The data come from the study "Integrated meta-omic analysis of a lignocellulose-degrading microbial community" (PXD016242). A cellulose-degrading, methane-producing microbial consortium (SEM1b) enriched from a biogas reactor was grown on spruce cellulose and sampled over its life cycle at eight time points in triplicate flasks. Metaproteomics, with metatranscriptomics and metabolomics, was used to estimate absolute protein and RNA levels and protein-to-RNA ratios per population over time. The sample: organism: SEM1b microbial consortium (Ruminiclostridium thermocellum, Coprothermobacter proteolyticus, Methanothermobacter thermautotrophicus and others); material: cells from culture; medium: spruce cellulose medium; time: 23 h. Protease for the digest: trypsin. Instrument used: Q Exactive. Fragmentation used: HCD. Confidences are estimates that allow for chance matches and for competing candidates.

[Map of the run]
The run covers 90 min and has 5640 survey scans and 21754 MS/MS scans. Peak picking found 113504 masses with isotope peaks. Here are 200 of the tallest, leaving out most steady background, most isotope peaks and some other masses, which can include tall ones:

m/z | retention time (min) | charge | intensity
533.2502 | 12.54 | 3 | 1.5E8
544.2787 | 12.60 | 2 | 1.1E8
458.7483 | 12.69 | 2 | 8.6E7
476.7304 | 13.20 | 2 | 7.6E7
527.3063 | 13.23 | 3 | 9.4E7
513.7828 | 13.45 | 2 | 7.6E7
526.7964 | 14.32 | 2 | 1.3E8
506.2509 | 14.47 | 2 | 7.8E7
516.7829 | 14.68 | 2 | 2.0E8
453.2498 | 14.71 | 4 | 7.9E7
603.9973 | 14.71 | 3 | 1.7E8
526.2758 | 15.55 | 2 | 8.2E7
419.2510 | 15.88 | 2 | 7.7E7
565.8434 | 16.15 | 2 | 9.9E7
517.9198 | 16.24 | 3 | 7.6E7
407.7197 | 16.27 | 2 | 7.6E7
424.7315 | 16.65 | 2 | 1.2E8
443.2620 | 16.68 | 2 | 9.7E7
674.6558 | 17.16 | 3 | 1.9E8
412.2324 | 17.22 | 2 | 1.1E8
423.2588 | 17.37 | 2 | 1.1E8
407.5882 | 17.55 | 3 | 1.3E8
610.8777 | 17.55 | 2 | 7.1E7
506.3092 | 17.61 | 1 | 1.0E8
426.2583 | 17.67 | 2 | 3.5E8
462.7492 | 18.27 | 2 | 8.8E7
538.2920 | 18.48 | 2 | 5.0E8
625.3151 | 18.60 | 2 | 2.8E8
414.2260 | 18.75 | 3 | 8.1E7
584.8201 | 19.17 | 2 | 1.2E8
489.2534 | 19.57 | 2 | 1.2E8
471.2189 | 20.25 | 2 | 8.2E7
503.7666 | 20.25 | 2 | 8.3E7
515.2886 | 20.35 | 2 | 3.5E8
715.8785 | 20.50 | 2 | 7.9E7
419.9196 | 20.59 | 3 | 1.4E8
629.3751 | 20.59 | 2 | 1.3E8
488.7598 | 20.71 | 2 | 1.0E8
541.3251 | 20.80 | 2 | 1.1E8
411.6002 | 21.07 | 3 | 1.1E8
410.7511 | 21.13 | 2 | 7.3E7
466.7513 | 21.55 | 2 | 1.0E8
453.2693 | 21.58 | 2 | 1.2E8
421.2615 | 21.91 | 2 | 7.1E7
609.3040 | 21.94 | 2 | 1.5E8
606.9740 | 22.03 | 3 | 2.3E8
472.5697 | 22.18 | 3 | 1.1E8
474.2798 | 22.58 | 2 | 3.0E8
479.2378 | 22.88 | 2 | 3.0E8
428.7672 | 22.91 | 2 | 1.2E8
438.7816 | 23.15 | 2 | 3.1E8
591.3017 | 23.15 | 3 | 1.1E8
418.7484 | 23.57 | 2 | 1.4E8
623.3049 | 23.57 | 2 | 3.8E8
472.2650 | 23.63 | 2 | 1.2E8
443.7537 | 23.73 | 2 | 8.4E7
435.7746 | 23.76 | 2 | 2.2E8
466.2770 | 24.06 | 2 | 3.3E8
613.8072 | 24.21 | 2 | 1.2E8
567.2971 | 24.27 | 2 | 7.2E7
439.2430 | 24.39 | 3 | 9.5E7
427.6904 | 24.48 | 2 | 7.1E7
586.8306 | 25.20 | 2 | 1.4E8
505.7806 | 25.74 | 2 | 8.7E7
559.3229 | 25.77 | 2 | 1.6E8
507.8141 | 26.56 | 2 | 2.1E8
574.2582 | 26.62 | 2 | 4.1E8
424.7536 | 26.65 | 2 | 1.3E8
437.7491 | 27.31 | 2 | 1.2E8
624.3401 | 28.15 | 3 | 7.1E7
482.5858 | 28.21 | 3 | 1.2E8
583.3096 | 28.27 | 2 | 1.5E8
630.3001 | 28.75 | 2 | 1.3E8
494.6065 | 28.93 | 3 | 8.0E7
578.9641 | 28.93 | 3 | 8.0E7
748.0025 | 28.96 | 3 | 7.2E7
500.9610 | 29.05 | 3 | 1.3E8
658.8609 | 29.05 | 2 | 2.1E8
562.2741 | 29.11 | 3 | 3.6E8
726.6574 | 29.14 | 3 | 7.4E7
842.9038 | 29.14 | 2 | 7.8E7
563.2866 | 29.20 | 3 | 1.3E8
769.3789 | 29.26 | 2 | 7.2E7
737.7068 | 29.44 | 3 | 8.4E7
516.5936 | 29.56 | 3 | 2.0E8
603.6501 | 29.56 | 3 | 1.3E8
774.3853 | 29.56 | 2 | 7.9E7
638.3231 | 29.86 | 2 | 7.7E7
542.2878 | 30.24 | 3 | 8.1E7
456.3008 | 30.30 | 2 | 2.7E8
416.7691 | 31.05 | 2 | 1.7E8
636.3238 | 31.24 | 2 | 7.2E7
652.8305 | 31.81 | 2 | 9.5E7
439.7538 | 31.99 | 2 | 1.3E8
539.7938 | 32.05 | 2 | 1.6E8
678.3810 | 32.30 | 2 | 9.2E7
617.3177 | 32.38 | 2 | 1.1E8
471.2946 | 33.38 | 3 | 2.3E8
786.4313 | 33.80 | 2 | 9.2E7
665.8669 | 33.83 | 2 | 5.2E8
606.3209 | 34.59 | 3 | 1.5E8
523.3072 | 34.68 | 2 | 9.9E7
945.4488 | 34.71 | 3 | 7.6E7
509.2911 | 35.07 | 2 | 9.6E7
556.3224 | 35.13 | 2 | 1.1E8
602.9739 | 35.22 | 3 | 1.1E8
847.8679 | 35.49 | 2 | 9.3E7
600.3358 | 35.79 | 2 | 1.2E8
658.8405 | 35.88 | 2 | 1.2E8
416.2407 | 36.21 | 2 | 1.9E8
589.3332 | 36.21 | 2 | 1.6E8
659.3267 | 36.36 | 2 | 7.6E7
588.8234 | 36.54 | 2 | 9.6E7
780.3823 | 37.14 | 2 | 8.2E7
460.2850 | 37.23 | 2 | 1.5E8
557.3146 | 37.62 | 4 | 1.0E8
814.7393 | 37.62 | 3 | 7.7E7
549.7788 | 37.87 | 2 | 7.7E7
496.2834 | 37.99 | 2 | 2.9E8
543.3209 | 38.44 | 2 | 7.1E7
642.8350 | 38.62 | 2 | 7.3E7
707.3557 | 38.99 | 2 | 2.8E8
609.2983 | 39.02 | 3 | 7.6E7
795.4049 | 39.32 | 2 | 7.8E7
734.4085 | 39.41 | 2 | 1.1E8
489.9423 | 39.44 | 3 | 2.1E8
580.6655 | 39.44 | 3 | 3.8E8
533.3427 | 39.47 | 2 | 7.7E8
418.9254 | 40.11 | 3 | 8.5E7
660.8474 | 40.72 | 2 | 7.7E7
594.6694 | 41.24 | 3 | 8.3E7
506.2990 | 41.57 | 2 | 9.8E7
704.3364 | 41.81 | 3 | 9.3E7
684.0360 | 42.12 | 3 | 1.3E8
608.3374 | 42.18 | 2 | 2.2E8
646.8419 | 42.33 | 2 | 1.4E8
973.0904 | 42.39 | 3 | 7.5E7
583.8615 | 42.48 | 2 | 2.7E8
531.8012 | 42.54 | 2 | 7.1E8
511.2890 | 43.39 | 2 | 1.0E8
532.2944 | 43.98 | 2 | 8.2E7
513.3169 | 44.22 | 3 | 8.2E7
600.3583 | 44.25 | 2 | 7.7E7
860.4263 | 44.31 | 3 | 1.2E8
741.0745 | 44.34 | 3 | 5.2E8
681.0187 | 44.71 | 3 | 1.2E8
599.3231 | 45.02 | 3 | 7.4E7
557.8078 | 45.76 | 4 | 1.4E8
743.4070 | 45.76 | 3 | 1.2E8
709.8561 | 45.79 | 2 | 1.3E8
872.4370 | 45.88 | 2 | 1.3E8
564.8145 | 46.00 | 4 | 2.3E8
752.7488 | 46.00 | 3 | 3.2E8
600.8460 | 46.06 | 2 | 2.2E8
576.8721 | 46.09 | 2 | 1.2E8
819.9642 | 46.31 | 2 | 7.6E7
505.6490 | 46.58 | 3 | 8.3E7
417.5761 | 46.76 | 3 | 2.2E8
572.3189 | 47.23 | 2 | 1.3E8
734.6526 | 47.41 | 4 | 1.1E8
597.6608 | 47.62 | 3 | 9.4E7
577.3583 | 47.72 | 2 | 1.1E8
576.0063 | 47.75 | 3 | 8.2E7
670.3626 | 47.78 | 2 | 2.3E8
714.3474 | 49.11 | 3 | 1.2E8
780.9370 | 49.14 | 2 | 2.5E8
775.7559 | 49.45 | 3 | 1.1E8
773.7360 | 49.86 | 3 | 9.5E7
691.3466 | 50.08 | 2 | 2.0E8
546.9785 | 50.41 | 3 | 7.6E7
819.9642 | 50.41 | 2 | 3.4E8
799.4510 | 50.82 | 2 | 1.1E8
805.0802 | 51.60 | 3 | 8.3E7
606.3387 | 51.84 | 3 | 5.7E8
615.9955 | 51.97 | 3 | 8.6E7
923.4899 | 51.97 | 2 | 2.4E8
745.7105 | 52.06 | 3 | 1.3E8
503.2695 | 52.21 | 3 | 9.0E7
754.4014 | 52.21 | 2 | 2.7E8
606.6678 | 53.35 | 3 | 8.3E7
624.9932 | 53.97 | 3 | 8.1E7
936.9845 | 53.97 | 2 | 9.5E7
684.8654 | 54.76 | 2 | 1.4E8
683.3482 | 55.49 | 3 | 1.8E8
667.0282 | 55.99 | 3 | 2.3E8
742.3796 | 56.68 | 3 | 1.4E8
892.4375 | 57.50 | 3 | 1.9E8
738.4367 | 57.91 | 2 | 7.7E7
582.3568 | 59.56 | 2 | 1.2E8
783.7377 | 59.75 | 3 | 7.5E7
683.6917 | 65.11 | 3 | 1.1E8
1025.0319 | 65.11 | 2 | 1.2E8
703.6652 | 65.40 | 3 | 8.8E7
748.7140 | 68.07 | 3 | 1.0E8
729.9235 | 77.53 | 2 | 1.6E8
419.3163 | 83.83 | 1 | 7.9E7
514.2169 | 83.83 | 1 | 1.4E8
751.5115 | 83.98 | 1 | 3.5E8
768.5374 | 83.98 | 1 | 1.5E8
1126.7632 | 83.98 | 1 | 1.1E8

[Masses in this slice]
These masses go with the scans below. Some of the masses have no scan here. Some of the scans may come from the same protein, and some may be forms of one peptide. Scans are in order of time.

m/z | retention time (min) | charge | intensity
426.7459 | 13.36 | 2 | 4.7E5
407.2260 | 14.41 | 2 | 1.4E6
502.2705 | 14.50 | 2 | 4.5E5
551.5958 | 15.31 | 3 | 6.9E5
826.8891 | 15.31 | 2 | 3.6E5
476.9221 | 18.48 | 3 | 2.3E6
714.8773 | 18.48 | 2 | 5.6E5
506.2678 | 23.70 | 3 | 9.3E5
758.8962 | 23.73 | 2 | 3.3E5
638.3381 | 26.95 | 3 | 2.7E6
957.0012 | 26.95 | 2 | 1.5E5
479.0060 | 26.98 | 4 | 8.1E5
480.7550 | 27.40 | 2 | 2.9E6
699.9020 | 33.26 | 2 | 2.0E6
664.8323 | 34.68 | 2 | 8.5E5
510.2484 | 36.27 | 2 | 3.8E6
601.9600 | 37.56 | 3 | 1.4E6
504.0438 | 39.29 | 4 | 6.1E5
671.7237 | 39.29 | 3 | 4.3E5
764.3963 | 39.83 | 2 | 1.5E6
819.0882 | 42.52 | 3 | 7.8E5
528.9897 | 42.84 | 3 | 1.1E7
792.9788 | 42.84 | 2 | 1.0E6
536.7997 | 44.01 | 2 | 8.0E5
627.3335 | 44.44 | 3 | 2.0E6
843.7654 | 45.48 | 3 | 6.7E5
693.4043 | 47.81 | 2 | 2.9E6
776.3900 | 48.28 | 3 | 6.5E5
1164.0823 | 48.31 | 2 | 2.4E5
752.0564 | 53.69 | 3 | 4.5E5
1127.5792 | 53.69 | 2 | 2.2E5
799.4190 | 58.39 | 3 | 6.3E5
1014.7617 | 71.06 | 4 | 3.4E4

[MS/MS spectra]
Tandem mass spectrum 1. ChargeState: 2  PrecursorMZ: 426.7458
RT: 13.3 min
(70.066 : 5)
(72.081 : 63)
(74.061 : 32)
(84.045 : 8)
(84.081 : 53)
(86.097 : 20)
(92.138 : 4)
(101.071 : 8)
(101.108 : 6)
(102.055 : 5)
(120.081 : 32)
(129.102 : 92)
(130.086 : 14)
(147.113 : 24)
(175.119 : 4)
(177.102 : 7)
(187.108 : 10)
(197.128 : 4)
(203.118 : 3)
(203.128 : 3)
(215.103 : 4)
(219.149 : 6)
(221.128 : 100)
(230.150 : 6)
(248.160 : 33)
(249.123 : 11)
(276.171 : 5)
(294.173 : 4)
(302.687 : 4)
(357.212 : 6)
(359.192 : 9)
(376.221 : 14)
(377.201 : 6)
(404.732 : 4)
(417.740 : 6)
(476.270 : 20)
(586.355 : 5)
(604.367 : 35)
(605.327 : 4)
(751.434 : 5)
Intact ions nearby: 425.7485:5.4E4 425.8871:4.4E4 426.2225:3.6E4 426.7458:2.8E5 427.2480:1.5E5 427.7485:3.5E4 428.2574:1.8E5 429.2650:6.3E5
Peptide: TFKVETK
How sure: very high
Protein: Probable tRNA sulfurtransferase (thiI, L7VJP2, Thermoclostridium stercorarium)
Fragment ions: {"V immonium": 72.08, "a1": 74.06, "E-H2O immonium": 84.05, "K-NH3 immonium": 84.08, "K immonium": 101.11, "E immonium": 102.06, "F immonium": 120.08, "y1-H2O": 129.10, "y1-NH3": 130.09, "y1": 147.11, "a2": 221.13, "y2-H2O": 230.15, "y2": 248.16, "b2": 249.12, "int FK": 276.17, "y5-NH3++": 294.17, "y5++": 302.69, "int KVE": 357.21, "y3-H2O": 359.19, "y6++": 376.22, "y3": 377.20, "precursor-H2O++": 417.74, "y4": 476.27, "y5-H2O": 586.36, "y5": 604.37, "b5": 605.33, "y6": 751.43}

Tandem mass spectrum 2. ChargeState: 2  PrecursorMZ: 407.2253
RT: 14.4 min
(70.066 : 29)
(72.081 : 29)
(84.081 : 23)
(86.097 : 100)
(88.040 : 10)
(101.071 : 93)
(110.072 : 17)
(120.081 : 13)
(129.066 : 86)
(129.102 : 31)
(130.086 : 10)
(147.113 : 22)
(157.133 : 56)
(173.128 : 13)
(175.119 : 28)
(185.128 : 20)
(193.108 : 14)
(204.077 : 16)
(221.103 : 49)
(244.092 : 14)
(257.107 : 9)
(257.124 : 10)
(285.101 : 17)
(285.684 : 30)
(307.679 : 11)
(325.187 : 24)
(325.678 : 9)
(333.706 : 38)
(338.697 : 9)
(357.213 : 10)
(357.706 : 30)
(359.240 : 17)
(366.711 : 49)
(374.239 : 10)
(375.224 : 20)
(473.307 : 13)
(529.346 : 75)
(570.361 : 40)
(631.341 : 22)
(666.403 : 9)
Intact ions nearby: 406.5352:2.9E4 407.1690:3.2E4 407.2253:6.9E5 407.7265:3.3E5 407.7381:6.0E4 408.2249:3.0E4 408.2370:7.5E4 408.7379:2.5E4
Peptide: M(ox)HGIALR
How sure: moderate
Protein: Glyceraldehyde-3-phosphate dehydrogenase (gap, B5Y8H9, Coprothermobacter proteolyticus), if the peptide is right
Fragment ions: {"L/I immonium": 86.10, "H immonium": 110.07, "y1": 175.12, "b2-CH4SO": 221.10, "a2": 257.11, "b2": 285.10, "y6++": 333.71, "y3": 359.24, "precursor-CH4SO++": 375.22, "y5": 529.35, "y6": 666.40}
Apparently also in the isolation window: GADPVQVK (2+), giving b2 129.07, y1 147.11, b3 244.09, y3 374.24, y4 473.31, y5 570.36

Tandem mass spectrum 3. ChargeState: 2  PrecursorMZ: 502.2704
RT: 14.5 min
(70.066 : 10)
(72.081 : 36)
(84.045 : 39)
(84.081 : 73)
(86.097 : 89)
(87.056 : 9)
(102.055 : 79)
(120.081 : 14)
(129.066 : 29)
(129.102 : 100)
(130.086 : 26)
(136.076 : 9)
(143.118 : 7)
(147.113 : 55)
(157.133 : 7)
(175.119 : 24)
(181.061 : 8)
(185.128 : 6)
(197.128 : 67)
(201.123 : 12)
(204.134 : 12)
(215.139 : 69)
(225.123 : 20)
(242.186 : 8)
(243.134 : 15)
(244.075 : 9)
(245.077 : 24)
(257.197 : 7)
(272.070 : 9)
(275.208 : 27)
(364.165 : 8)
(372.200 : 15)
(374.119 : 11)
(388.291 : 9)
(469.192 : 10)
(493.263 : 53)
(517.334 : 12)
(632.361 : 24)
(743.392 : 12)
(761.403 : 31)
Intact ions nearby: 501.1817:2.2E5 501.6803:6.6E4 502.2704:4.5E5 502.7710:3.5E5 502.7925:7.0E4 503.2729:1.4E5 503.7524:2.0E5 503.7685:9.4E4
Peptide: EDIEELKK
How sure: high
Next best: EIESLGLDK [very low]
Another sequence also explains some of the peaks.
Protein: RNA polymerase sigma factor SigI1 (sigI1, A3DBH0, Acetivibrio thermocellus)
Fragment ions, assuming the first: {"E-H2O immonium": 84.05, "K-NH3 immonium": 84.08, "L/I immonium": 86.10, "a1": 102.06, "y1-H2O": 129.10, "y1-NH3": 130.09, "y1": 147.11, "b2": 245.08, "y2-H2O": 257.20, "y2": 275.21, "y3": 388.29, "b4-H2O": 469.19, "precursor-H2O++": 493.26, "y4": 517.33}

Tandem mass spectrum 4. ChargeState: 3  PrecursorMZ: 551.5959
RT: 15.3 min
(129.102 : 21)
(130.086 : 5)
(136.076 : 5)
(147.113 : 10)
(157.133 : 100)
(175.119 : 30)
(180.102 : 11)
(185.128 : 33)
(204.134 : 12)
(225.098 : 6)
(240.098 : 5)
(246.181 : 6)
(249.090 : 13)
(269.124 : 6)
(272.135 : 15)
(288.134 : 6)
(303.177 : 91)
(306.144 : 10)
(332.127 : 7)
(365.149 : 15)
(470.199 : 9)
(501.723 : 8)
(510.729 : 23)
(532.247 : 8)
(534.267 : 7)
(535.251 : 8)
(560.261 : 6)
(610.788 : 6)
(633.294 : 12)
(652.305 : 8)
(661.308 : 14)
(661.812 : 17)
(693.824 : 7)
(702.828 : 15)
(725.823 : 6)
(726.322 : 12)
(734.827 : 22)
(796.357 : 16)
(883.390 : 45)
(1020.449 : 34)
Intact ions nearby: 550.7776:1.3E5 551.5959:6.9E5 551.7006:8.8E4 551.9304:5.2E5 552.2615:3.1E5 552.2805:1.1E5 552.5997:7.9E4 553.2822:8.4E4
Peptide: ALM(ox)TTVHSYTNDQR
How sure: very high
Protein: Glyceraldehyde-3-phosphate dehydrogenase (gap, B5Y8H9, Coprothermobacter proteolyticus)
Fragment ions: {"Y immonium": 136.08, "a2": 157.13, "y1": 175.12, "b2": 185.13, "int HS": 225.10, "int M(ox)T": 249.09, "y2": 303.18, "y8-H2O++": 501.72, "y8++": 510.73, "y4": 532.25, "y9++": 560.26, "y10++": 610.79, "y5": 633.29, "y11-H2O++": 652.31, "y11++": 661.31, "y11++ isotope": 661.81, "y12-CH4SO++": 702.83, "y12-H2O++": 725.82, "y12++": 734.83, "y6": 796.36, "y7": 883.39, "y8": 1020.45}

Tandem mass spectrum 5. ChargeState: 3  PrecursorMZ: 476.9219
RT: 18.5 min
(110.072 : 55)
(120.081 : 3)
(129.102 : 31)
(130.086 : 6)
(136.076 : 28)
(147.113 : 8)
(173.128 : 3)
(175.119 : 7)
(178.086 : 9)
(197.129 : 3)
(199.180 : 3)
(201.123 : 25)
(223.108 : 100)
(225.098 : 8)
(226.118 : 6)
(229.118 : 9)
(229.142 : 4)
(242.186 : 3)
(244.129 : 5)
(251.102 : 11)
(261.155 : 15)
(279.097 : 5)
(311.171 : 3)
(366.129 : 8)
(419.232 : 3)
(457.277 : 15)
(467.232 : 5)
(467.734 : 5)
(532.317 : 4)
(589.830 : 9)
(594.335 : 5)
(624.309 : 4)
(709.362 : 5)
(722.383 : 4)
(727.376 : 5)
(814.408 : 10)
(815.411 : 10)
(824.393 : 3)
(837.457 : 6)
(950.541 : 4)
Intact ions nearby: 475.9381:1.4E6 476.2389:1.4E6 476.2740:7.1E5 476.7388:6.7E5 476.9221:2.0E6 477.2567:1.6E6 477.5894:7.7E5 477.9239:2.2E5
Peptide: SYDILKDHPVNK
How sure: very high
Protein: Proposed homoserine kinase (Cthe_1292, A3DEZ5, Acetivibrio thermocellus)
Fragment ions: {"H immonium": 110.07, "y1-H2O": 129.10, "y1-NH3": 130.09, "Y immonium": 136.08, "y1": 147.11, "int PV": 197.13, "int DI-CO": 201.12, "a2": 223.11, "int DI": 229.12, "y4++": 229.14, "int LK": 242.19, "y2-NH3": 244.13, "b2": 251.10, "y2": 261.16, "int YD": 279.10, "int PVN": 311.17, "b3": 366.13, "y7++": 419.23, "y4": 457.28, "y9++": 532.32, "y10++": 589.83, "y5": 594.34, "y6": 709.36, "y7": 837.46, "y8": 950.54}

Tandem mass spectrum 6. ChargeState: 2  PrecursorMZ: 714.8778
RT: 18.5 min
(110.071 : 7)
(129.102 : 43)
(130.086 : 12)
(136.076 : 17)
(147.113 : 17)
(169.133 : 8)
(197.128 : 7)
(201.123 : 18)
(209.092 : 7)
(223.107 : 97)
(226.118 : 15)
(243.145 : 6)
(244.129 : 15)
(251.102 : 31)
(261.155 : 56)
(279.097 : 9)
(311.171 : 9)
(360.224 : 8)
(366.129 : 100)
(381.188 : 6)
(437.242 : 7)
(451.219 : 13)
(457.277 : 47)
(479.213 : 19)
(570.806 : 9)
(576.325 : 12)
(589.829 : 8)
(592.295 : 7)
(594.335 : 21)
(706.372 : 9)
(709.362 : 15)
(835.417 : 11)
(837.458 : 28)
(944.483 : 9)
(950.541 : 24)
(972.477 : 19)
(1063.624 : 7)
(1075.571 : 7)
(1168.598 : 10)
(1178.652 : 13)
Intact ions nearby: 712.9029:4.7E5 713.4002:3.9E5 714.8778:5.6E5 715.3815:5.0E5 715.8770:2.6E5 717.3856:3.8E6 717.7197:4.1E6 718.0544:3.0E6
The same neutral mass as scan 5, at another charge and at about the same time. Recurring here: that scan's y1, y2, y4, y5, y6, y7, y8 and y10++.
Peptide: SYDILKDHPVNK
How sure: very high
Protein: Proposed homoserine kinase (Cthe_1292, A3DEZ5, Acetivibrio thermocellus)
Fragment ions: {"H immonium": 110.07, "y1-H2O": 129.10, "y1-NH3": 130.09, "Y immonium": 136.08, "y1": 147.11, "int PV-CO": 169.13, "int PV": 197.13, "a2": 223.11, "y2-H2O": 243.15, "y2-NH3": 244.13, "b2": 251.10, "y2": 261.16, "int YD": 279.10, "int PVN": 311.17, "y3": 360.22, "b3": 366.13, "int KDH": 381.19, "a4": 451.22, "y4": 457.28, "b4": 479.21, "y10++": 589.83, "b5": 592.30, "y5": 594.34, "y6": 709.36, "b7": 835.42, "y7": 837.46, "a8": 944.48, "y8": 950.54, "b8": 972.48, "y9": 1063.62, "b10": 1168.60, "y10": 1178.65}

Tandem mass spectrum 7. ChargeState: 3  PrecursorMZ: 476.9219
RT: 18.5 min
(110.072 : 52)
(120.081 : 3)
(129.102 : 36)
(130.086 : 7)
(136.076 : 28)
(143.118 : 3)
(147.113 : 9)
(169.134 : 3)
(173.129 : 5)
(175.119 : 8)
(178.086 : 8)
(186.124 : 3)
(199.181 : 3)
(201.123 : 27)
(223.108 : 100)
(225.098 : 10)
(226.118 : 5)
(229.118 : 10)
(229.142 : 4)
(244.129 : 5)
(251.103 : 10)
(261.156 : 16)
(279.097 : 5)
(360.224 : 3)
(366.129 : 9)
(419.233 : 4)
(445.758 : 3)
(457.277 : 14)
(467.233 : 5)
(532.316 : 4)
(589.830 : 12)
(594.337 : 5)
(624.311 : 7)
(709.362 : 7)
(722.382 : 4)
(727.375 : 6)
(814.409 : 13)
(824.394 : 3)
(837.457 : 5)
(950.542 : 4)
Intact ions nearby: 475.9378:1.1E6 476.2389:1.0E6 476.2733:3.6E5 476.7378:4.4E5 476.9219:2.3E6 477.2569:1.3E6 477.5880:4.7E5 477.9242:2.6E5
The same precursor as scan 5 and at about the same time. Shared peaks include that scan's y4++, y5, y6, y7, y7++, y8, y9++ and y10++.
Peptide: SYDILKDHPVNK
How sure: very high
Protein: Proposed homoserine kinase (Cthe_1292, A3DEZ5, Acetivibrio thermocellus)
Fragment ions: {"H immonium": 110.07, "y1-H2O": 129.10, "y1-NH3": 130.09, "Y immonium": 136.08, "y1": 147.11, "int DI-CO": 201.12, "a2": 223.11, "int DI": 229.12, "y4++": 229.14, "y2-NH3": 244.13, "b2": 251.10, "y2": 261.16, "int YD": 279.10, "y3": 360.22, "b3": 366.13, "y7++": 419.23, "y4": 457.28, "y9++": 532.32, "y10++": 589.83, "y5": 594.34, "y6": 709.36, "y7": 837.46, "y8": 950.54}

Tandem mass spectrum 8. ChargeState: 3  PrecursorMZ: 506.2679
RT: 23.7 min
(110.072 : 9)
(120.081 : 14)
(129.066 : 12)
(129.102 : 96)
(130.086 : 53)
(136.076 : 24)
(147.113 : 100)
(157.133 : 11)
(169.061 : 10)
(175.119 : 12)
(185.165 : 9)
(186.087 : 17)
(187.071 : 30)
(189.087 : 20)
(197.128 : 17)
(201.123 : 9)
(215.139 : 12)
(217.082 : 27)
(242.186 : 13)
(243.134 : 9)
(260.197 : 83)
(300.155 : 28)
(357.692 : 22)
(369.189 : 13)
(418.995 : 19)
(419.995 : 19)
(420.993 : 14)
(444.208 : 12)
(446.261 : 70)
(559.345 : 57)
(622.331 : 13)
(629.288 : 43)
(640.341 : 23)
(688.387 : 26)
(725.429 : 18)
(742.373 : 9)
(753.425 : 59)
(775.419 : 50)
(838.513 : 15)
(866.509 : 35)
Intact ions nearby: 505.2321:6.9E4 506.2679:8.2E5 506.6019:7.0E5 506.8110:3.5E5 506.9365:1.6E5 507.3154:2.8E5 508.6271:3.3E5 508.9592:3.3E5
Peptide: GQKGEELSEIGELK
How sure: very high
Protein: Dihydroorotase (pyrC, A3DE07, Acetivibrio thermocellus)
Fragment ions: {"y1-H2O": 129.10, "y1-NH3": 130.09, "y1": 147.11, "b2-NH3": 169.06, "b2": 186.09, "int GE": 187.07, "int SE-CO": 189.09, "int LS": 201.12, "int EL-CO": 215.14, "int SE": 217.08, "y2-H2O": 242.19, "int EL": 243.13, "y2": 260.20, "int EIG": 300.16, "int KGEE": 444.21, "y4": 446.26, "y5": 559.35, "b6": 629.29, "y6": 688.39, "b7": 742.37, "y7": 775.42}

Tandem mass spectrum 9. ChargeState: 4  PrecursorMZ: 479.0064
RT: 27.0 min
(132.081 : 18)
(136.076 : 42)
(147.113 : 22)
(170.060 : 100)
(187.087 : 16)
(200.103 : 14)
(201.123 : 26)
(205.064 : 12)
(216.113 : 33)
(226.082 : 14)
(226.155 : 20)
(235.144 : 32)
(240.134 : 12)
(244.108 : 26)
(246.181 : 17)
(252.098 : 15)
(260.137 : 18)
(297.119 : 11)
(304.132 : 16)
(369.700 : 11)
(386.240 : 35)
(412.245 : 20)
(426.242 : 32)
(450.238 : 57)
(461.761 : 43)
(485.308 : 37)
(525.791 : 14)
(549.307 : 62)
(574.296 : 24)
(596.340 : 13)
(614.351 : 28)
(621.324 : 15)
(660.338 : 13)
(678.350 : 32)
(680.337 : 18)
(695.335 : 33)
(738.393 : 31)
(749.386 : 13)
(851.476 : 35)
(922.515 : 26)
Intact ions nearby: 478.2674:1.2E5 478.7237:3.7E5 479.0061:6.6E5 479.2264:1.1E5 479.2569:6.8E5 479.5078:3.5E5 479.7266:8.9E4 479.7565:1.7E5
Peptide: KPHIDFLAQNAEVGM(ox)VK
How sure: very high
Protein: Proposed homoserine kinase (Cthe_1292, A3DEZ5, Acetivibrio thermocellus)
Fragment ions: {"y1": 147.11, "int AQ": 200.10, "int GM(ox)": 205.06, "b2": 226.16, "y2": 246.18, "int VGM(ox)": 304.13, "b6++": 369.70, "y4-CH4SO": 386.24, "b7++": 426.24, "y4": 450.24, "b8++": 461.76, "y5-CH4SO": 485.31, "b9++": 525.79, "y5": 549.31, "b5-NH3": 574.30, "y6-CH4SO": 614.35, "y6-H2O": 660.34, "y6": 678.35, "b6": 738.39, "y7": 749.39, "b7": 851.48, "b8": 922.52}

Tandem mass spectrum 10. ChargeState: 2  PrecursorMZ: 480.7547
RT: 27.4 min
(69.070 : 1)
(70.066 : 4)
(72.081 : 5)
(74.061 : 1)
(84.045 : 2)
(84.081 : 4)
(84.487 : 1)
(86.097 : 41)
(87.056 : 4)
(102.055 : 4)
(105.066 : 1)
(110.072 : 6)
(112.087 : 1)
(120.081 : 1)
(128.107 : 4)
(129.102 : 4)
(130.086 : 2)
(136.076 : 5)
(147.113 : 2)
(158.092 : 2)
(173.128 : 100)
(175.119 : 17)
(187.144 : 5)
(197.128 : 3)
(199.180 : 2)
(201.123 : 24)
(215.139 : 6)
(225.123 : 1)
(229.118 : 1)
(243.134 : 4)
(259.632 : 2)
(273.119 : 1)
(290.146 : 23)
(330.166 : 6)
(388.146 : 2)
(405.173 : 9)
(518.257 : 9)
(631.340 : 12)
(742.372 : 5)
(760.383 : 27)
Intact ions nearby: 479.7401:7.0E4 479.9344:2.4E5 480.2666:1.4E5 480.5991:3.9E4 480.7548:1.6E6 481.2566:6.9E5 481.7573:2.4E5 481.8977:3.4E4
Peptide: SIELIDDR
How sure: very high
Protein: Proposed homoserine kinase (Cthe_1292, A3DEZ5, Acetivibrio thermocellus)
Fragment ions: {"E-H2O immonium": 84.05, "L/I immonium": 86.10, "E immonium": 102.06, "R-NH3 immonium": 112.09, "y1-NH3": 158.09, "a2": 173.13, "y1": 175.12, "b2": 201.12, "int IE-CO": 215.14, "int IE-H2O": 225.12, "int ID": 229.12, "int IE": 243.13, "y4++": 259.63, "y2-NH3": 273.12, "y2": 290.15, "b3": 330.17, "y3-NH3": 388.15, "y3": 405.17, "y4": 518.26, "y5": 631.34, "y6-H2O": 742.37, "y6": 760.38}

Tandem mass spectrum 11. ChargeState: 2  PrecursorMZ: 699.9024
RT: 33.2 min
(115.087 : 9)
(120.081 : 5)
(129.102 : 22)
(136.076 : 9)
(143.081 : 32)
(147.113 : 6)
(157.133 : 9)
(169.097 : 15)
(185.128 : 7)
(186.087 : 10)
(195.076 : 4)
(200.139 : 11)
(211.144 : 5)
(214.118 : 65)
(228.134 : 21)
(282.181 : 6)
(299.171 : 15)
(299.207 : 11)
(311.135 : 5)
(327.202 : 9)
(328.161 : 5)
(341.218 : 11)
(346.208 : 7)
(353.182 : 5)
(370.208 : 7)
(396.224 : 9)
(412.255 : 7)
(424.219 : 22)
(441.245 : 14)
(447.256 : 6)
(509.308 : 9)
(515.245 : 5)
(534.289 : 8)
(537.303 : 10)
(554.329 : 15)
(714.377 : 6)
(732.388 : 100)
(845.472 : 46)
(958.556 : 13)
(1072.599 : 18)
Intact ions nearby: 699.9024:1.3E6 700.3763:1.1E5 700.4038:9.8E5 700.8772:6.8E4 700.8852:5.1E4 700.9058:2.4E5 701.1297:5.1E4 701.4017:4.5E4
Peptide: AAALNIIPTSTGAAK
How sure: very high
Protein: Glyceraldehyde-3-phosphate dehydrogenase (gap, B5Y8H9, Coprothermobacter proteolyticus)
Fragment ions: {"a2": 115.09, "y1-H2O": 129.10, "b2": 143.08, "y1": 147.11, "int AL-CO": 157.13, "int AL": 185.13, "y2-H2O": 200.14, "int IP": 211.14, "b3": 214.12, "int LN": 228.13, "int ALN": 299.17, "a4": 299.21, "b4": 327.20, "int LNI": 341.22, "y4": 346.21, "int AALN": 370.21, "int ALNI": 412.26, "b5-NH3": 424.22, "b5": 441.25, "y5": 447.26, "int PTSTGA": 515.25, "y6": 534.29, "b6-NH3": 537.30, "b6": 554.33, "y8-H2O": 714.38, "y8": 732.39, "y9": 845.47, "y10": 958.56, "y11": 1072.60}

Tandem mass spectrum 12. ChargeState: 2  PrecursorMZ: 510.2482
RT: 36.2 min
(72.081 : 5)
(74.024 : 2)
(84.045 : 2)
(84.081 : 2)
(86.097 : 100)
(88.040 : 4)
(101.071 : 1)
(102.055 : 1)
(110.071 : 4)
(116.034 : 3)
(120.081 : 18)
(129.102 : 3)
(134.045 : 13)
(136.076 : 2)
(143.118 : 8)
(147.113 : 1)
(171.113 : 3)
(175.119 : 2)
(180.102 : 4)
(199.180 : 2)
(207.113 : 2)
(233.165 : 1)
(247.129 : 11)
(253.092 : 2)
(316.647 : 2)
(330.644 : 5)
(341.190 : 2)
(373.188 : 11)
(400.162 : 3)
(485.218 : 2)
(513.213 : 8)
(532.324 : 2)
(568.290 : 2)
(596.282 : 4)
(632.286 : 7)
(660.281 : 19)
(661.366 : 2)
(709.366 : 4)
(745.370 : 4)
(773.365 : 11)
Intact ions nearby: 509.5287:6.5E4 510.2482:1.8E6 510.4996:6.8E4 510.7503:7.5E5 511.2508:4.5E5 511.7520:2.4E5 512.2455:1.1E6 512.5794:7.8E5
Peptide: LM(ox)DHFILD
How sure: high
Protein: Proposed homoserine kinase (Cthe_1292, A3DEZ5, Acetivibrio thermocellus)
Fragment ions: {"L/I immonium": 86.10, "D immonium": 88.04, "H immonium": 110.07, "y1-H2O": 116.03, "F immonium": 120.08, "y1": 134.05, "y2": 247.13, "int DH": 253.09, "b5++": 330.64, "int DHF": 400.16, "a4": 485.22, "b4": 513.21, "b5-CH4SO": 596.28, "a5": 632.29, "b5": 660.28, "b6-CH4SO": 709.37, "a6": 745.37, "b6": 773.37}

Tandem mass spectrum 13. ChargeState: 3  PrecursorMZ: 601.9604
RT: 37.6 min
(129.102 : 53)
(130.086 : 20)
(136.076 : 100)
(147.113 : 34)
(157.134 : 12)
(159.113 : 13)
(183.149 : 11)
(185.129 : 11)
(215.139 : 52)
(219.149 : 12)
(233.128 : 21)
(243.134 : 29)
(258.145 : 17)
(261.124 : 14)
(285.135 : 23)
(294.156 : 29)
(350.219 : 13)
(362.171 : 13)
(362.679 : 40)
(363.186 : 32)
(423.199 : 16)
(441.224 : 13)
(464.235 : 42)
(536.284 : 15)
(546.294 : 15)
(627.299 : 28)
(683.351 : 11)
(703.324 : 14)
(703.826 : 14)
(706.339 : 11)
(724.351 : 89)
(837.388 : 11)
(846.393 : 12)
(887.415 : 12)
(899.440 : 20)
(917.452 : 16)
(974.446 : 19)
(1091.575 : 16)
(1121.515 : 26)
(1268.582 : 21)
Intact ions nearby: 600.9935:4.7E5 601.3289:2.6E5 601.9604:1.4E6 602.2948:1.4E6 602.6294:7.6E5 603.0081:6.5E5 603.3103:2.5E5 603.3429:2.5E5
Peptide: IEGVHFFSYPYTSEK
How sure: very high
Protein: Probable tRNA sulfurtransferase (thiI, L7VJP2, Thermoclostridium stercorarium)
Fragment ions: {"y1-H2O": 129.10, "y1-NH3": 130.09, "Y immonium": 136.08, "y1": 147.11, "a2": 215.14, "int YP-CO": 233.13, "b2": 243.13, "y2-H2O": 258.15, "int YP": 261.12, "int HF": 285.14, "int GVH": 294.16, "int PYT": 362.17, "y6++": 362.68, "y3": 363.19, "int EGVH": 423.20, "int GVHF": 441.22, "y4": 464.24, "b5": 536.28, "y5": 627.30, "b6": 683.35, "y11++": 703.32, "y11++ isotope": 703.83, "y6-H2O": 706.34, "y6": 724.35, "y7": 887.42, "b8-H2O": 899.44, "b8": 917.45, "y8": 974.45, "y9": 1121.52, "y10": 1268.58}

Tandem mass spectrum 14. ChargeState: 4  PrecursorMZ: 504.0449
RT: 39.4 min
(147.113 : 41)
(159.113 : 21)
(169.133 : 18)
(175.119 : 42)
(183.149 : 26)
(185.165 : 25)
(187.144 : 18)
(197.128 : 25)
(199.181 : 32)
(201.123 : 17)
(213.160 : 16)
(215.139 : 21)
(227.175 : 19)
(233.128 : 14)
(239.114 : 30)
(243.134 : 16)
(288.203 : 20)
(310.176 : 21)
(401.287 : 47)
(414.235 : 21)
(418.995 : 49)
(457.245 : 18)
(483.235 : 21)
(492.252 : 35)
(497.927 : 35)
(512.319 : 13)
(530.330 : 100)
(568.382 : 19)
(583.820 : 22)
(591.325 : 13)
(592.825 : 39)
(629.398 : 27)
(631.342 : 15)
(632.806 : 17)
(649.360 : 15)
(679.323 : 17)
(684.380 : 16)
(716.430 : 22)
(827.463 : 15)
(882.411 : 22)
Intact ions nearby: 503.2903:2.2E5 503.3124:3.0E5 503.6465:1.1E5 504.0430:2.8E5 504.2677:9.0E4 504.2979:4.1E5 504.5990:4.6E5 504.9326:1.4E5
Peptide: VPIHIAHVSTELSVELIR
How sure: high
Protein: Dihydroorotase (pyrC, A3DE07, Acetivibrio thermocellus)
Fragment ions: {"a2": 169.13, "y1": 175.12, "b2": 197.13, "y2": 288.20, "y3": 401.29, "y4-H2O": 512.32, "y4": 530.33, "b11-H2O++": 583.82, "b11++": 592.83, "y5": 629.40, "y6": 716.43}

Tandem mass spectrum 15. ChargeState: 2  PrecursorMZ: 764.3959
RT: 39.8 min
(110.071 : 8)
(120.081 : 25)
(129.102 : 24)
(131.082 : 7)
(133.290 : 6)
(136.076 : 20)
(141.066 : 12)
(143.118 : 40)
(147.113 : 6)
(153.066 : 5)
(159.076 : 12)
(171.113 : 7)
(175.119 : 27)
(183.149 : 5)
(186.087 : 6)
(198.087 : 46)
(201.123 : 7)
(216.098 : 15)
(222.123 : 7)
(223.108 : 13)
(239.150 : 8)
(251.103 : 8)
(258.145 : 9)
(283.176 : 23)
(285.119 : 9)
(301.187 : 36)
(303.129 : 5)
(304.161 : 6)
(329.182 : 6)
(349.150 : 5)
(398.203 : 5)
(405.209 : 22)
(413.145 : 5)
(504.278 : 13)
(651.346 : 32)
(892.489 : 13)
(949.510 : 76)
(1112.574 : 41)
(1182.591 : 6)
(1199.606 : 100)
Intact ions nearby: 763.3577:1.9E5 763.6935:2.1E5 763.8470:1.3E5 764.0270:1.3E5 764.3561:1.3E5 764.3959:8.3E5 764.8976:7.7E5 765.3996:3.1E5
Peptide: GTGISYGQIFVTER
How sure: very high
Protein: Alanine racemase (SAMN05660923_01007, A0A1H2V3N4, Tepidimicrobium xylanilyticum)
Fragment ions: {"F immonium": 120.08, "a2": 131.08, "Y immonium": 136.08, "b2-H2O": 141.07, "int GI-CO": 143.12, "b2": 159.08, "int GI": 171.11, "y1": 175.12, "int GQ": 186.09, "b3-H2O": 198.09, "int IS": 201.12, "b3": 216.10, "int SY-CO": 223.11, "int SY": 251.10, "int GIS": 258.15, "a4": 301.19, "y2": 304.16, "b4": 329.18, "int YGQ": 349.15, "b5-H2O": 398.20, "y3": 405.21, "y4": 504.28, "y5": 651.35, "y7": 892.49, "y8": 949.51, "y9": 1112.57, "y10": 1199.61}

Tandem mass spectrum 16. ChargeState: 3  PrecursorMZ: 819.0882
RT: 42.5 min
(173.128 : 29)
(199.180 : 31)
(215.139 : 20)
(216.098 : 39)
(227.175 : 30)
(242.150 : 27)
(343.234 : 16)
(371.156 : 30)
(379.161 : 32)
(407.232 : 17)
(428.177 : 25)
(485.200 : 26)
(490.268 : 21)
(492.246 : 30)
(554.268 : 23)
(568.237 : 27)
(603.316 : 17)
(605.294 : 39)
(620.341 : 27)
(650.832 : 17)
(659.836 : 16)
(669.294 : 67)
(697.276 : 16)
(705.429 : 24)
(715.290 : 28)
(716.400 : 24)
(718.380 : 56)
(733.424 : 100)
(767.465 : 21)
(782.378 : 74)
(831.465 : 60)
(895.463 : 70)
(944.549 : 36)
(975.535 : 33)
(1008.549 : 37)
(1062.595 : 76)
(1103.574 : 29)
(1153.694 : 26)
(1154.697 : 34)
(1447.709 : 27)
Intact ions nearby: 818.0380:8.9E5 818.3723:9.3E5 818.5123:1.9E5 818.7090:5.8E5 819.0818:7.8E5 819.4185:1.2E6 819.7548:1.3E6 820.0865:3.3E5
Peptide: KITNYLPSGENTEILLDM(ox)M(ox)IK
How sure: very high
Protein: Proposed homoserine kinase (Cthe_1292, A3DEZ5, Acetivibrio thermocellus)
Fragment ions: {"int IL-CO": 199.18, "int IT": 215.14, "int TN": 216.10, "int IL": 227.18, "b3": 343.23, "int PSGE": 371.16, "int TNY": 379.16, "y3": 407.23, "int PSGEN": 485.20, "y4-CH4SO": 490.27, "int ITNY": 492.25, "y4": 554.27, "b5-NH3": 603.32, "y5-CH4SO": 605.29, "b5": 620.34, "b12-H2O++": 650.83, "b12++": 659.84, "y5": 669.29, "a6": 705.43, "b6-NH3": 716.40, "y6-CH4SO": 718.38, "b6": 733.42, "y6": 782.38, "y7-CH4SO": 831.47, "y7": 895.46, "y8-CH4SO": 944.55, "y8": 1008.55, "b10": 1103.57, "b13": 1447.71}

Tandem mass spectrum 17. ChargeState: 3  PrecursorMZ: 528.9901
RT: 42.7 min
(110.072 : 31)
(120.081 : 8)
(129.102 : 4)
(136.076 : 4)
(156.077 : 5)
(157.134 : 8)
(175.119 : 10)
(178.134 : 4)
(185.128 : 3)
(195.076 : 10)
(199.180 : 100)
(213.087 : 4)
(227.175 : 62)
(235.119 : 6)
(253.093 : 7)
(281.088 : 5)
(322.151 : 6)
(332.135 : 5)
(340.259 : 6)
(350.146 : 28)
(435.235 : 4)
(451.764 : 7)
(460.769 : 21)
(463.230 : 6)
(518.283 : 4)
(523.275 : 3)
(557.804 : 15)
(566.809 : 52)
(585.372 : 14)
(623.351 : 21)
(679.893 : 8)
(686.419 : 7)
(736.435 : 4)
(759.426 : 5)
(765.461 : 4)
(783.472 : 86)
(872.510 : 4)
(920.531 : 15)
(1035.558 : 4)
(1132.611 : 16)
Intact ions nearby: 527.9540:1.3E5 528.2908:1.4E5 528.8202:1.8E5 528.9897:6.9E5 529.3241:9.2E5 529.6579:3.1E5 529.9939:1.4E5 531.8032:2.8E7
Peptide: ILILPDHPTPLSLR
How sure: very high
Protein: Proposed homoserine kinase (Cthe_1292, A3DEZ5, Acetivibrio thermocellus)
Fragment ions: {"H immonium": 110.07, "y1": 175.12, "a2": 199.18, "int PD": 213.09, "b2": 227.18, "int HP": 235.12, "int DH": 253.09, "b3": 340.26, "int PDH": 350.15, "y8-H2O++": 451.76, "y8++": 460.77, "int LPDH": 463.23, "y9++": 518.28, "y10-H2O++": 557.80, "y10++": 566.81, "y5": 585.37, "y11++": 623.35, "y12++": 679.89, "y6": 686.42, "y13++": 736.44, "y7-H2O": 765.46, "y7": 783.47, "y8": 920.53, "y9": 1035.56, "y10": 1132.61}

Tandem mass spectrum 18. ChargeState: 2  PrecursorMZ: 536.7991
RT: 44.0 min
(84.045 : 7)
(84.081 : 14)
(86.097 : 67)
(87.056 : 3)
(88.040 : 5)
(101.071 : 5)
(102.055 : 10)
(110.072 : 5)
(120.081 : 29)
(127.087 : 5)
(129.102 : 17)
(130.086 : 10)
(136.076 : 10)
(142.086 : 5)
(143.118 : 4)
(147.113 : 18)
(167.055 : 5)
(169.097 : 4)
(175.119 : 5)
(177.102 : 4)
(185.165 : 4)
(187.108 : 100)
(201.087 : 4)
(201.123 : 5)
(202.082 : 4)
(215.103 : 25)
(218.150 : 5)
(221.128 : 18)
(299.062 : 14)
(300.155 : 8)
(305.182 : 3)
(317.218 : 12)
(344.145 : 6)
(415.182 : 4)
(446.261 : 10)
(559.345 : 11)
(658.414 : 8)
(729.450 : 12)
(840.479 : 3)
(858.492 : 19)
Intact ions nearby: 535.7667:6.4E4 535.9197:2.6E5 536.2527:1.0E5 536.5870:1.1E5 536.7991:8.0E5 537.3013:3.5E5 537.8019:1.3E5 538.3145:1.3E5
Peptide: DVEAVIEGLK
How sure: very high
Protein: Dihydroorotase (pyrC, A3DE07, Acetivibrio thermocellus)
Fragment ions: {"E-H2O immonium": 84.05, "K-NH3 immonium": 84.08, "L/I immonium": 86.10, "a1": 88.04, "E immonium": 102.06, "y1-H2O": 129.10, "y1-NH3": 130.09, "y1": 147.11, "a2": 187.11, "int EA": 201.09, "b2": 215.10, "int VEA": 300.16, "y3": 317.22, "b3": 344.15, "b4": 415.18, "y4": 446.26, "y5": 559.35, "y6": 658.41, "y7": 729.45, "y8-H2O": 840.48, "y8": 858.49}

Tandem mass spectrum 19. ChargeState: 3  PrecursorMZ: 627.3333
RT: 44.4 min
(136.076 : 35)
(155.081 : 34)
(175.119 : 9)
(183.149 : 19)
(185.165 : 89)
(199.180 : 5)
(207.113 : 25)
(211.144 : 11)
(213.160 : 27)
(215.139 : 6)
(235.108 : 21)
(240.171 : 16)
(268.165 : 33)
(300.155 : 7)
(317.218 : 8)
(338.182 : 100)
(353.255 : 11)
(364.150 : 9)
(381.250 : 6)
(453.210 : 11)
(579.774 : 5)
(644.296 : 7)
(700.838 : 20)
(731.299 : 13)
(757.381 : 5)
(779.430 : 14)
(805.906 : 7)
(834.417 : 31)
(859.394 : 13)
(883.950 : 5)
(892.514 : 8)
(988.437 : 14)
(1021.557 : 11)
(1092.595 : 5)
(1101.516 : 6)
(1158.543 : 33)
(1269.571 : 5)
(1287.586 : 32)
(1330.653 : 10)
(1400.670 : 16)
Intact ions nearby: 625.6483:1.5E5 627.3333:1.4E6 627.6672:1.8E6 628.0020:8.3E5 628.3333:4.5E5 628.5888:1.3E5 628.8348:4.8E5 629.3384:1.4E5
Peptide: IVGPIIEGLEKYDDYR
How sure: very high
Protein: Proposed homoserine kinase (Cthe_1292, A3DEZ5, Acetivibrio thermocellus)
Fragment ions: {"Y immonium": 136.08, "int GP": 155.08, "y1": 175.12, "int PI-CO": 183.15, "a2": 185.17, "int PI": 211.14, "b2": 213.16, "int GPI": 268.17, "int IEG": 300.16, "y2": 338.18, "int GPII": 381.25, "y3": 453.21, "y9++": 579.77, "y10++": 644.30, "y11++": 700.84, "y5": 731.30, "y12++": 757.38, "y13++": 805.91, "y14++": 834.42, "y6": 859.39, "y15++": 883.95, "y7": 988.44, "y8": 1101.52, "y9": 1158.54, "y10-H2O": 1269.57, "y10": 1287.59, "y11": 1400.67}

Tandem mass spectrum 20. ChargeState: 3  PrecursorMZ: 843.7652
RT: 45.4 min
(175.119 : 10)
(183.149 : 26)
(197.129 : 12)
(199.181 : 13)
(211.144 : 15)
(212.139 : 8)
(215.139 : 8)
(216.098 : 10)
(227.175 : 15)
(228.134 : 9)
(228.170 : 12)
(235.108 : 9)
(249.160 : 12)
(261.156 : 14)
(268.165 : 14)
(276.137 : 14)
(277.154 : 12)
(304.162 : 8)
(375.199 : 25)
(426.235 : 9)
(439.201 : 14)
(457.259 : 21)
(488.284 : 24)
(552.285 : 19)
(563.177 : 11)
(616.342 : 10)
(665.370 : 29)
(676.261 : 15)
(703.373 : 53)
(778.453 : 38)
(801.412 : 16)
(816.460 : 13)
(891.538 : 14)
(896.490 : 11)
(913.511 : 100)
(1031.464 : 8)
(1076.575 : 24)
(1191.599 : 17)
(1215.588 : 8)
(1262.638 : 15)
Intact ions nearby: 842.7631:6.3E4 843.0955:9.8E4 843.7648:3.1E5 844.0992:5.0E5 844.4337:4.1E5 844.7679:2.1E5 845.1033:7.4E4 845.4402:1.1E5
Peptide: M(ox)KYILILGDGM(ox)ADYPISQLNNK
How sure: very high
Protein: Proposed homoserine kinase (Cthe_1292, A3DEZ5, Acetivibrio thermocellus)
Fragment ions: {"int PI-CO": 183.15, "int IL-CO": 199.18, "int PI": 211.14, "b2-CH4SO": 212.14, "int SQ": 216.10, "int IL": 227.18, "int LN": 228.13, "int YI-CO": 249.16, "y2": 261.16, "b2": 276.14, "int YI": 277.15, "y3": 375.20, "int PISQ": 426.24, "b3": 439.20, "y8++": 457.26, "y4": 488.28, "b4": 552.29, "y5": 616.34, "b5": 665.37, "y6": 703.37, "b6": 778.45, "y7": 816.46, "b7": 891.54, "y8-NH3": 896.49, "y8": 913.51, "y9": 1076.58, "y10": 1191.60, "y11": 1262.64}

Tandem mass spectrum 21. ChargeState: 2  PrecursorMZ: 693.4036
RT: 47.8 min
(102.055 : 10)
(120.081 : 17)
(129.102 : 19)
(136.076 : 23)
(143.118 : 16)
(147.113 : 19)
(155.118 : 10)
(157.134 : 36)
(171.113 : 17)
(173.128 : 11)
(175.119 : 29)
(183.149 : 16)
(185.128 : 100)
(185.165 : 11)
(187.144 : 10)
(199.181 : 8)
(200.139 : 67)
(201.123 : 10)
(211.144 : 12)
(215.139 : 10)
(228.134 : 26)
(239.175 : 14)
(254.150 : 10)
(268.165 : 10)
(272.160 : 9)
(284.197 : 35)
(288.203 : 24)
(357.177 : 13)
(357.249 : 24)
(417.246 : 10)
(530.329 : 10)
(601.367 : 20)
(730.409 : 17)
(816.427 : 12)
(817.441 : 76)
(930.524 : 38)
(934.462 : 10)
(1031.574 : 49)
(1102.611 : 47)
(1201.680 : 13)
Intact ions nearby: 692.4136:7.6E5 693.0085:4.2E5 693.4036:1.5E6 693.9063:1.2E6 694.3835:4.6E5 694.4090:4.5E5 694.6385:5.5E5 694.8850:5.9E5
Peptide: LAVATLSEALELR
How sure: very high
Protein: Alanine racemase (SAMN05660923_01007, A0A1H2V3N4, Tepidimicrobium xylanilyticum)
Fragment ions: {"E immonium": 102.06, "int AV-CO": 143.12, "a2": 157.13, "int AV": 171.11, "int LS-CO": 173.13, "y1": 175.12, "b2": 185.13, "int TL-CO": 187.14, "int LS": 201.12, "int TL": 215.14, "int VAT-H2O": 254.15, "int VAT": 272.16, "b3": 284.20, "y2": 288.20, "y3": 417.25, "y4": 530.33, "y5": 601.37, "y6": 730.41, "y7": 817.44, "y8": 930.52, "y9": 1031.57, "y10": 1102.61, "y11": 1201.68}

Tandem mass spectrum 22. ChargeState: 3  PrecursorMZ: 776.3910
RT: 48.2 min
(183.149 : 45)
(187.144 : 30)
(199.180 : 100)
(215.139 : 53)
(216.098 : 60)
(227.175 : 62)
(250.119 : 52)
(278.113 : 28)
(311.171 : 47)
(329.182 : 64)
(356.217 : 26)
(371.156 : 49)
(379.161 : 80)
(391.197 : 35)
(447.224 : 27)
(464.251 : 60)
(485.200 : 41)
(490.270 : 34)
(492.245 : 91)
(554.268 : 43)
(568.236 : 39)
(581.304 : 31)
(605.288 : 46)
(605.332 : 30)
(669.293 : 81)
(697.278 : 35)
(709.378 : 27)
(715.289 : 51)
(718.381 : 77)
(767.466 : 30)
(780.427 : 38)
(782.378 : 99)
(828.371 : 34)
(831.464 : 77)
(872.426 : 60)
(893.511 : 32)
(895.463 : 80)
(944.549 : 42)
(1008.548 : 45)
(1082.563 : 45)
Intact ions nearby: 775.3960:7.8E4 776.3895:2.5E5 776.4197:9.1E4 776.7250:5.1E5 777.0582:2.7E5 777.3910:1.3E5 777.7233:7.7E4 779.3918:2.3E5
Relative to scan 16, this peptide measures about 128.09 Da lighter. The peaks in common include that scan's y4, y5, y6, y7 and y8. Shifted by that mass: that scan's b3 to 215.14 (b2 here), b5 to 492.25 (b4 here), b6 to 605.33 (b5 here).
Peptide: ITNYLPSGENTEILLDM(ox)M(ox)IK
How sure: high
Protein: Proposed homoserine kinase (Cthe_1292, A3DEZ5, Acetivibrio thermocellus)
Fragment ions: {"a2": 187.14, "b2": 215.14, "b3-H2O": 311.17, "b3": 329.18, "int EIL": 356.22, "int PSGE": 371.16, "int TNY": 379.16, "int NYL": 391.20, "a4": 464.25, "int PSGEN": 485.20, "y4-CH4SO": 490.27, "b4": 492.25, "y4": 554.27, "b5": 605.33, "y5": 669.29, "y6-CH4SO": 718.38, "y6": 782.38, "y7-CH4SO": 831.46, "y7": 895.46, "y8-CH4SO": 944.55, "y8": 1008.55}

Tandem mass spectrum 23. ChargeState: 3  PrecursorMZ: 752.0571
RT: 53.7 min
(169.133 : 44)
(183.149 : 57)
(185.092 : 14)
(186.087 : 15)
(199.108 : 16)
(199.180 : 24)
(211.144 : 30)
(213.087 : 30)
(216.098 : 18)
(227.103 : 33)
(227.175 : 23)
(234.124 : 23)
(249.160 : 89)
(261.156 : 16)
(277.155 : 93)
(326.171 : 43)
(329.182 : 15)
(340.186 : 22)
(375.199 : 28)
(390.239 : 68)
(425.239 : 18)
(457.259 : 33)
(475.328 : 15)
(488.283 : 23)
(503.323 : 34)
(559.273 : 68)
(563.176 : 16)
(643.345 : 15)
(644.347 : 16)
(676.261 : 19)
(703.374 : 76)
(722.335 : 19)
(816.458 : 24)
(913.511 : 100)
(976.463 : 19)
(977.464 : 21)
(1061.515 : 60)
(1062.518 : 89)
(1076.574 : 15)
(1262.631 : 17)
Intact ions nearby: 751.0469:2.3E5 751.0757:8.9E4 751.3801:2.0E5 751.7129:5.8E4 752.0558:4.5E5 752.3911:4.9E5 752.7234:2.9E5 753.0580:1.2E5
Compared with scan 20, this peptide measures about 275.12 Da lighter. Recurring here: that scan's y3, y4, y6, y7, y8, y8++, y9 and y11. Moved by the same mass: that scan's b4 to 277.16 (b2 here), b5 to 390.24 (b3 here), b6 to 503.32 (b4 here).
Peptide: YILILGDGM(ox)ADYPISQLNNK
How sure: very high
Protein: Proposed homoserine kinase (Cthe_1292, A3DEZ5, Acetivibrio thermocellus)
Fragment ions: {"int PI-CO": 183.15, "int IL-CO": 199.18, "int PI": 211.14, "int SQ": 216.10, "int IL": 227.18, "a2": 249.16, "y2": 261.16, "b2": 277.16, "int ISQ": 329.18, "y3": 375.20, "b3": 390.24, "y8++": 457.26, "a4": 475.33, "y4": 488.28, "b4": 503.32, "y6": 703.37, "y7": 816.46, "y8": 913.51, "y9": 1076.57, "y11": 1262.63}

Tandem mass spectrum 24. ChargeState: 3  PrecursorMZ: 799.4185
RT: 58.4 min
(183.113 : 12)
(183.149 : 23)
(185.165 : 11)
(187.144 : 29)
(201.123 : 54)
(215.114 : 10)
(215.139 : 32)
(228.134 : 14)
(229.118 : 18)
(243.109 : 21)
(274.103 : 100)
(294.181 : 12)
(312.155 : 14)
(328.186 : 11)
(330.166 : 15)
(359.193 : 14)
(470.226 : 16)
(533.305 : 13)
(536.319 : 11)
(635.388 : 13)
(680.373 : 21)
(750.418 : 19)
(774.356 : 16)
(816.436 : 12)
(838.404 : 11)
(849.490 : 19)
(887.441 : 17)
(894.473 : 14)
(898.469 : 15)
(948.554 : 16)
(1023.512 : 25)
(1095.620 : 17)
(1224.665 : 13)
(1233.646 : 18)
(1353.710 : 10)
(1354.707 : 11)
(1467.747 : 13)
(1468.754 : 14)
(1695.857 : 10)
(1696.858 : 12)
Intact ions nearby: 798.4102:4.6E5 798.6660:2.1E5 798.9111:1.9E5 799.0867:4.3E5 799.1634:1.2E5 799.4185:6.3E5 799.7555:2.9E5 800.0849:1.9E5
Peptide: SADITIVDLNEEFVVDVNKFK at M+1
How sure: moderate
Next best: SADITIVDLN(deam)EEFVVDVNKFK [very low]
The 1 Da shift has two readings: isotope or deamidation.
Protein: Dihydroorotase (pyrC, A3DE07, Acetivibrio thermocellus)
Fragment ions, assuming the first: {"b3": 274.10, "y2": 294.18, "int DIT-H2O": 312.16, "int IVD": 328.19, "int DIT": 330.17, "b5-H2O": 470.23, "y4": 536.32, "y5": 635.39, "y6": 750.42, "y7": 849.49, "y8": 948.55, "y9": 1095.62, "y10": 1224.67, "y11": 1353.71, "y11 isotope": 1354.71, "y12": 1467.75, "y12 isotope": 1468.75, "y14": 1695.86, "y14 isotope": 1696.86}

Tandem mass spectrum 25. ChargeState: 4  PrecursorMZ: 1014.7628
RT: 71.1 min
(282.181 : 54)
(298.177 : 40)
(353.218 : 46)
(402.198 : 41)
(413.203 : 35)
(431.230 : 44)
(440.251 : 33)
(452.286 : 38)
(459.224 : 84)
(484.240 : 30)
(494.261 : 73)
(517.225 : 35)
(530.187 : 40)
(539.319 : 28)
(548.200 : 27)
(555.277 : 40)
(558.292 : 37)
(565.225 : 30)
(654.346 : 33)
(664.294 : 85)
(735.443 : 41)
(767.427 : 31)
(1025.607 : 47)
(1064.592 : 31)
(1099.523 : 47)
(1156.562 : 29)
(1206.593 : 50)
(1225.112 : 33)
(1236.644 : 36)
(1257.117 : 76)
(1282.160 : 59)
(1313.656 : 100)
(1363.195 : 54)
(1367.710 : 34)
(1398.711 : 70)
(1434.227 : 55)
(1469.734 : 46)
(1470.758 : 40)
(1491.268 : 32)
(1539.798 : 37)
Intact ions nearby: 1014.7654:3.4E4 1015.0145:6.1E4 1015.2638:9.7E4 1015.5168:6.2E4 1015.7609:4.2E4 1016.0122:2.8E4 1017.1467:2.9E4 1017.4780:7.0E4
Peptide: FDSTNVIDSPLAAVITTISYDHM(ox)AQLGDTLDKIAFEK
How sure: high
Protein: Dihydrofolate synthase/folylpolyglutamate synthase (Cthe_1384, A3DF87, Acetivibrio thermocellus)
Fragment ions: {"int PLA": 282.18, "int SPL": 298.18, "int PLAA": 353.22, "int STNV": 402.20, "int IDSP": 413.20, "int PLAAV": 452.29, "y4": 494.26, "b5-NH3": 548.20, "b5": 565.23, "b6": 664.29, "y6": 735.44, "y9": 1064.59, "y19++": 1099.52, "y21++": 1206.59, "y22-CH4SO++": 1225.11, "y11": 1236.64, "y22++": 1257.12, "y23++": 1313.66, "y24++": 1363.20, "y25++": 1398.71, "y26++": 1434.23}

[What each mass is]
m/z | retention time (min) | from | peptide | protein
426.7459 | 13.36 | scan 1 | TFKVETK | thiI
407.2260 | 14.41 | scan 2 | M(ox)HGIALR (uncertain) | gap, if the peptide is right
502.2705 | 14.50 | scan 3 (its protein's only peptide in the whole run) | EDIEELKK | sigI1 (rests on one peptide)
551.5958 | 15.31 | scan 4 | ALM(ox)TTVHSYTNDQR | gap
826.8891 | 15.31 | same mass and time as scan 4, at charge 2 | ALM(ox)TTVHSYTNDQR | gap
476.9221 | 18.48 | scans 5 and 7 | SYDILKDHPVNK | Proposed homoserine kinase (A3DEZ5)
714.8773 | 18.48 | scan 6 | SYDILKDHPVNK | Proposed homoserine kinase (A3DEZ5)
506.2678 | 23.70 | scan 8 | GQKGEELSEIGELK | pyrC
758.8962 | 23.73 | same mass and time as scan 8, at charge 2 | GQKGEELSEIGELK | pyrC
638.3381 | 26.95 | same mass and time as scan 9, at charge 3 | KPHIDFLAQNAEVGM(ox)VK | Proposed homoserine kinase (A3DEZ5)
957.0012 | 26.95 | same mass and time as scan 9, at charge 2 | KPHIDFLAQNAEVGM(ox)VK | Proposed homoserine kinase (A3DEZ5)
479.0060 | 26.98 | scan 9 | KPHIDFLAQNAEVGM(ox)VK | Proposed homoserine kinase (A3DEZ5)
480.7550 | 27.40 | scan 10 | SIELIDDR | Proposed homoserine kinase (A3DEZ5)
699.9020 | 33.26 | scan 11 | AAALNIIPTSTGAAK | gap
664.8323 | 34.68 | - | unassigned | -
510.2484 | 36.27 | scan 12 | LM(ox)DHFILD | Proposed homoserine kinase (A3DEZ5)
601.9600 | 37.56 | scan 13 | IEGVHFFSYPYTSEK | thiI
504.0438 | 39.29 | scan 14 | VPIHIAHVSTELSVELIR | pyrC
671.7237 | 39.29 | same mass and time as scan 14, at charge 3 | VPIHIAHVSTELSVELIR | pyrC
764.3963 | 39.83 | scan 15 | GTGISYGQIFVTER | Alanine racemase (A0A1H2V3N4)
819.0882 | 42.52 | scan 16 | KITNYLPSGENTEILLDM(ox)M(ox)IK | Proposed homoserine kinase (A3DEZ5)
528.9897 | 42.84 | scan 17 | ILILPDHPTPLSLR | Proposed homoserine kinase (A3DEZ5)
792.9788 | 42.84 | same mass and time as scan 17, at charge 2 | ILILPDHPTPLSLR | Proposed homoserine kinase (A3DEZ5)
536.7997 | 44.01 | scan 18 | DVEAVIEGLK | pyrC
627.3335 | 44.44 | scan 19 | IVGPIIEGLEKYDDYR | Proposed homoserine kinase (A3DEZ5)
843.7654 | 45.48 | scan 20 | M(ox)KYILILGDGM(ox)ADYPISQLNNK | Proposed homoserine kinase (A3DEZ5)
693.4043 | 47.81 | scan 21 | LAVATLSEALELR | Alanine racemase (A0A1H2V3N4)
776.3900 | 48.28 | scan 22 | ITNYLPSGENTEILLDM(ox)M(ox)IK | Proposed homoserine kinase (A3DEZ5)
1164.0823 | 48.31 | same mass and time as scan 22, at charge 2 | ITNYLPSGENTEILLDM(ox)M(ox)IK | Proposed homoserine kinase (A3DEZ5)
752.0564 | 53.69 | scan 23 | YILILGDGM(ox)ADYPISQLNNK | Proposed homoserine kinase (A3DEZ5)
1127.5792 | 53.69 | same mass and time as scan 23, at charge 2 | YILILGDGM(ox)ADYPISQLNNK | Proposed homoserine kinase (A3DEZ5)
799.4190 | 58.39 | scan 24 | SADITIVDLNEEFVVDVNKFK at M+1 (uncertain) | pyrC
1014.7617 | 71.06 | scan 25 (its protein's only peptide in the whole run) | FDSTNVIDSPLAAVITTISYDHM(ox)AQLGDTLDKIAFEK | Dihydrofolate synthase/folylpolyglutamate synthase (A3DF87) (rests on one peptide)

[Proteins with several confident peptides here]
- Scans 1 and 13: 2 peptides of Probable tRNA sulfurtransferase (thiI, L7VJP2, Thermoclostridium stercorarium). These scans cover residues 108-114 and 206-220 of its 390 residues.
- Scans 4 and 11: 2 peptides of Glyceraldehyde-3-phosphate dehydrogenase (gap, B5Y8H9, Coprothermobacter proteolyticus). These scans cover residues 174-187 and 201-215 of its 336 residues. Scan 2 may belong here too.
- Scans 5, 6, 7, 9, 10, 12, 16, 17, 19, 20, 22 and 23: 10 peptides of Proposed homoserine kinase (Cthe_1292, A3DEZ5, Acetivibrio thermocellus). These scans cover residues 1-22, 30-46, 174-206, 315-352 and 395-402 of its 402 residues.
- Scans 8, 14, 18 and 24: 4 peptides of Dihydroorotase (pyrC, A3DE07, Acetivibrio thermocellus). These scans cover residues 127-140, 224-241, 284-293 and 372-392 of its 426 residues.
- Scans 15 and 21: 2 peptides of Alanine racemase (SAMN05660923_01007, A0A1H2V3N4, Tepidimicrobium xylanilyticum). These scans cover residues 64-76 and 265-278 of its 391 residues.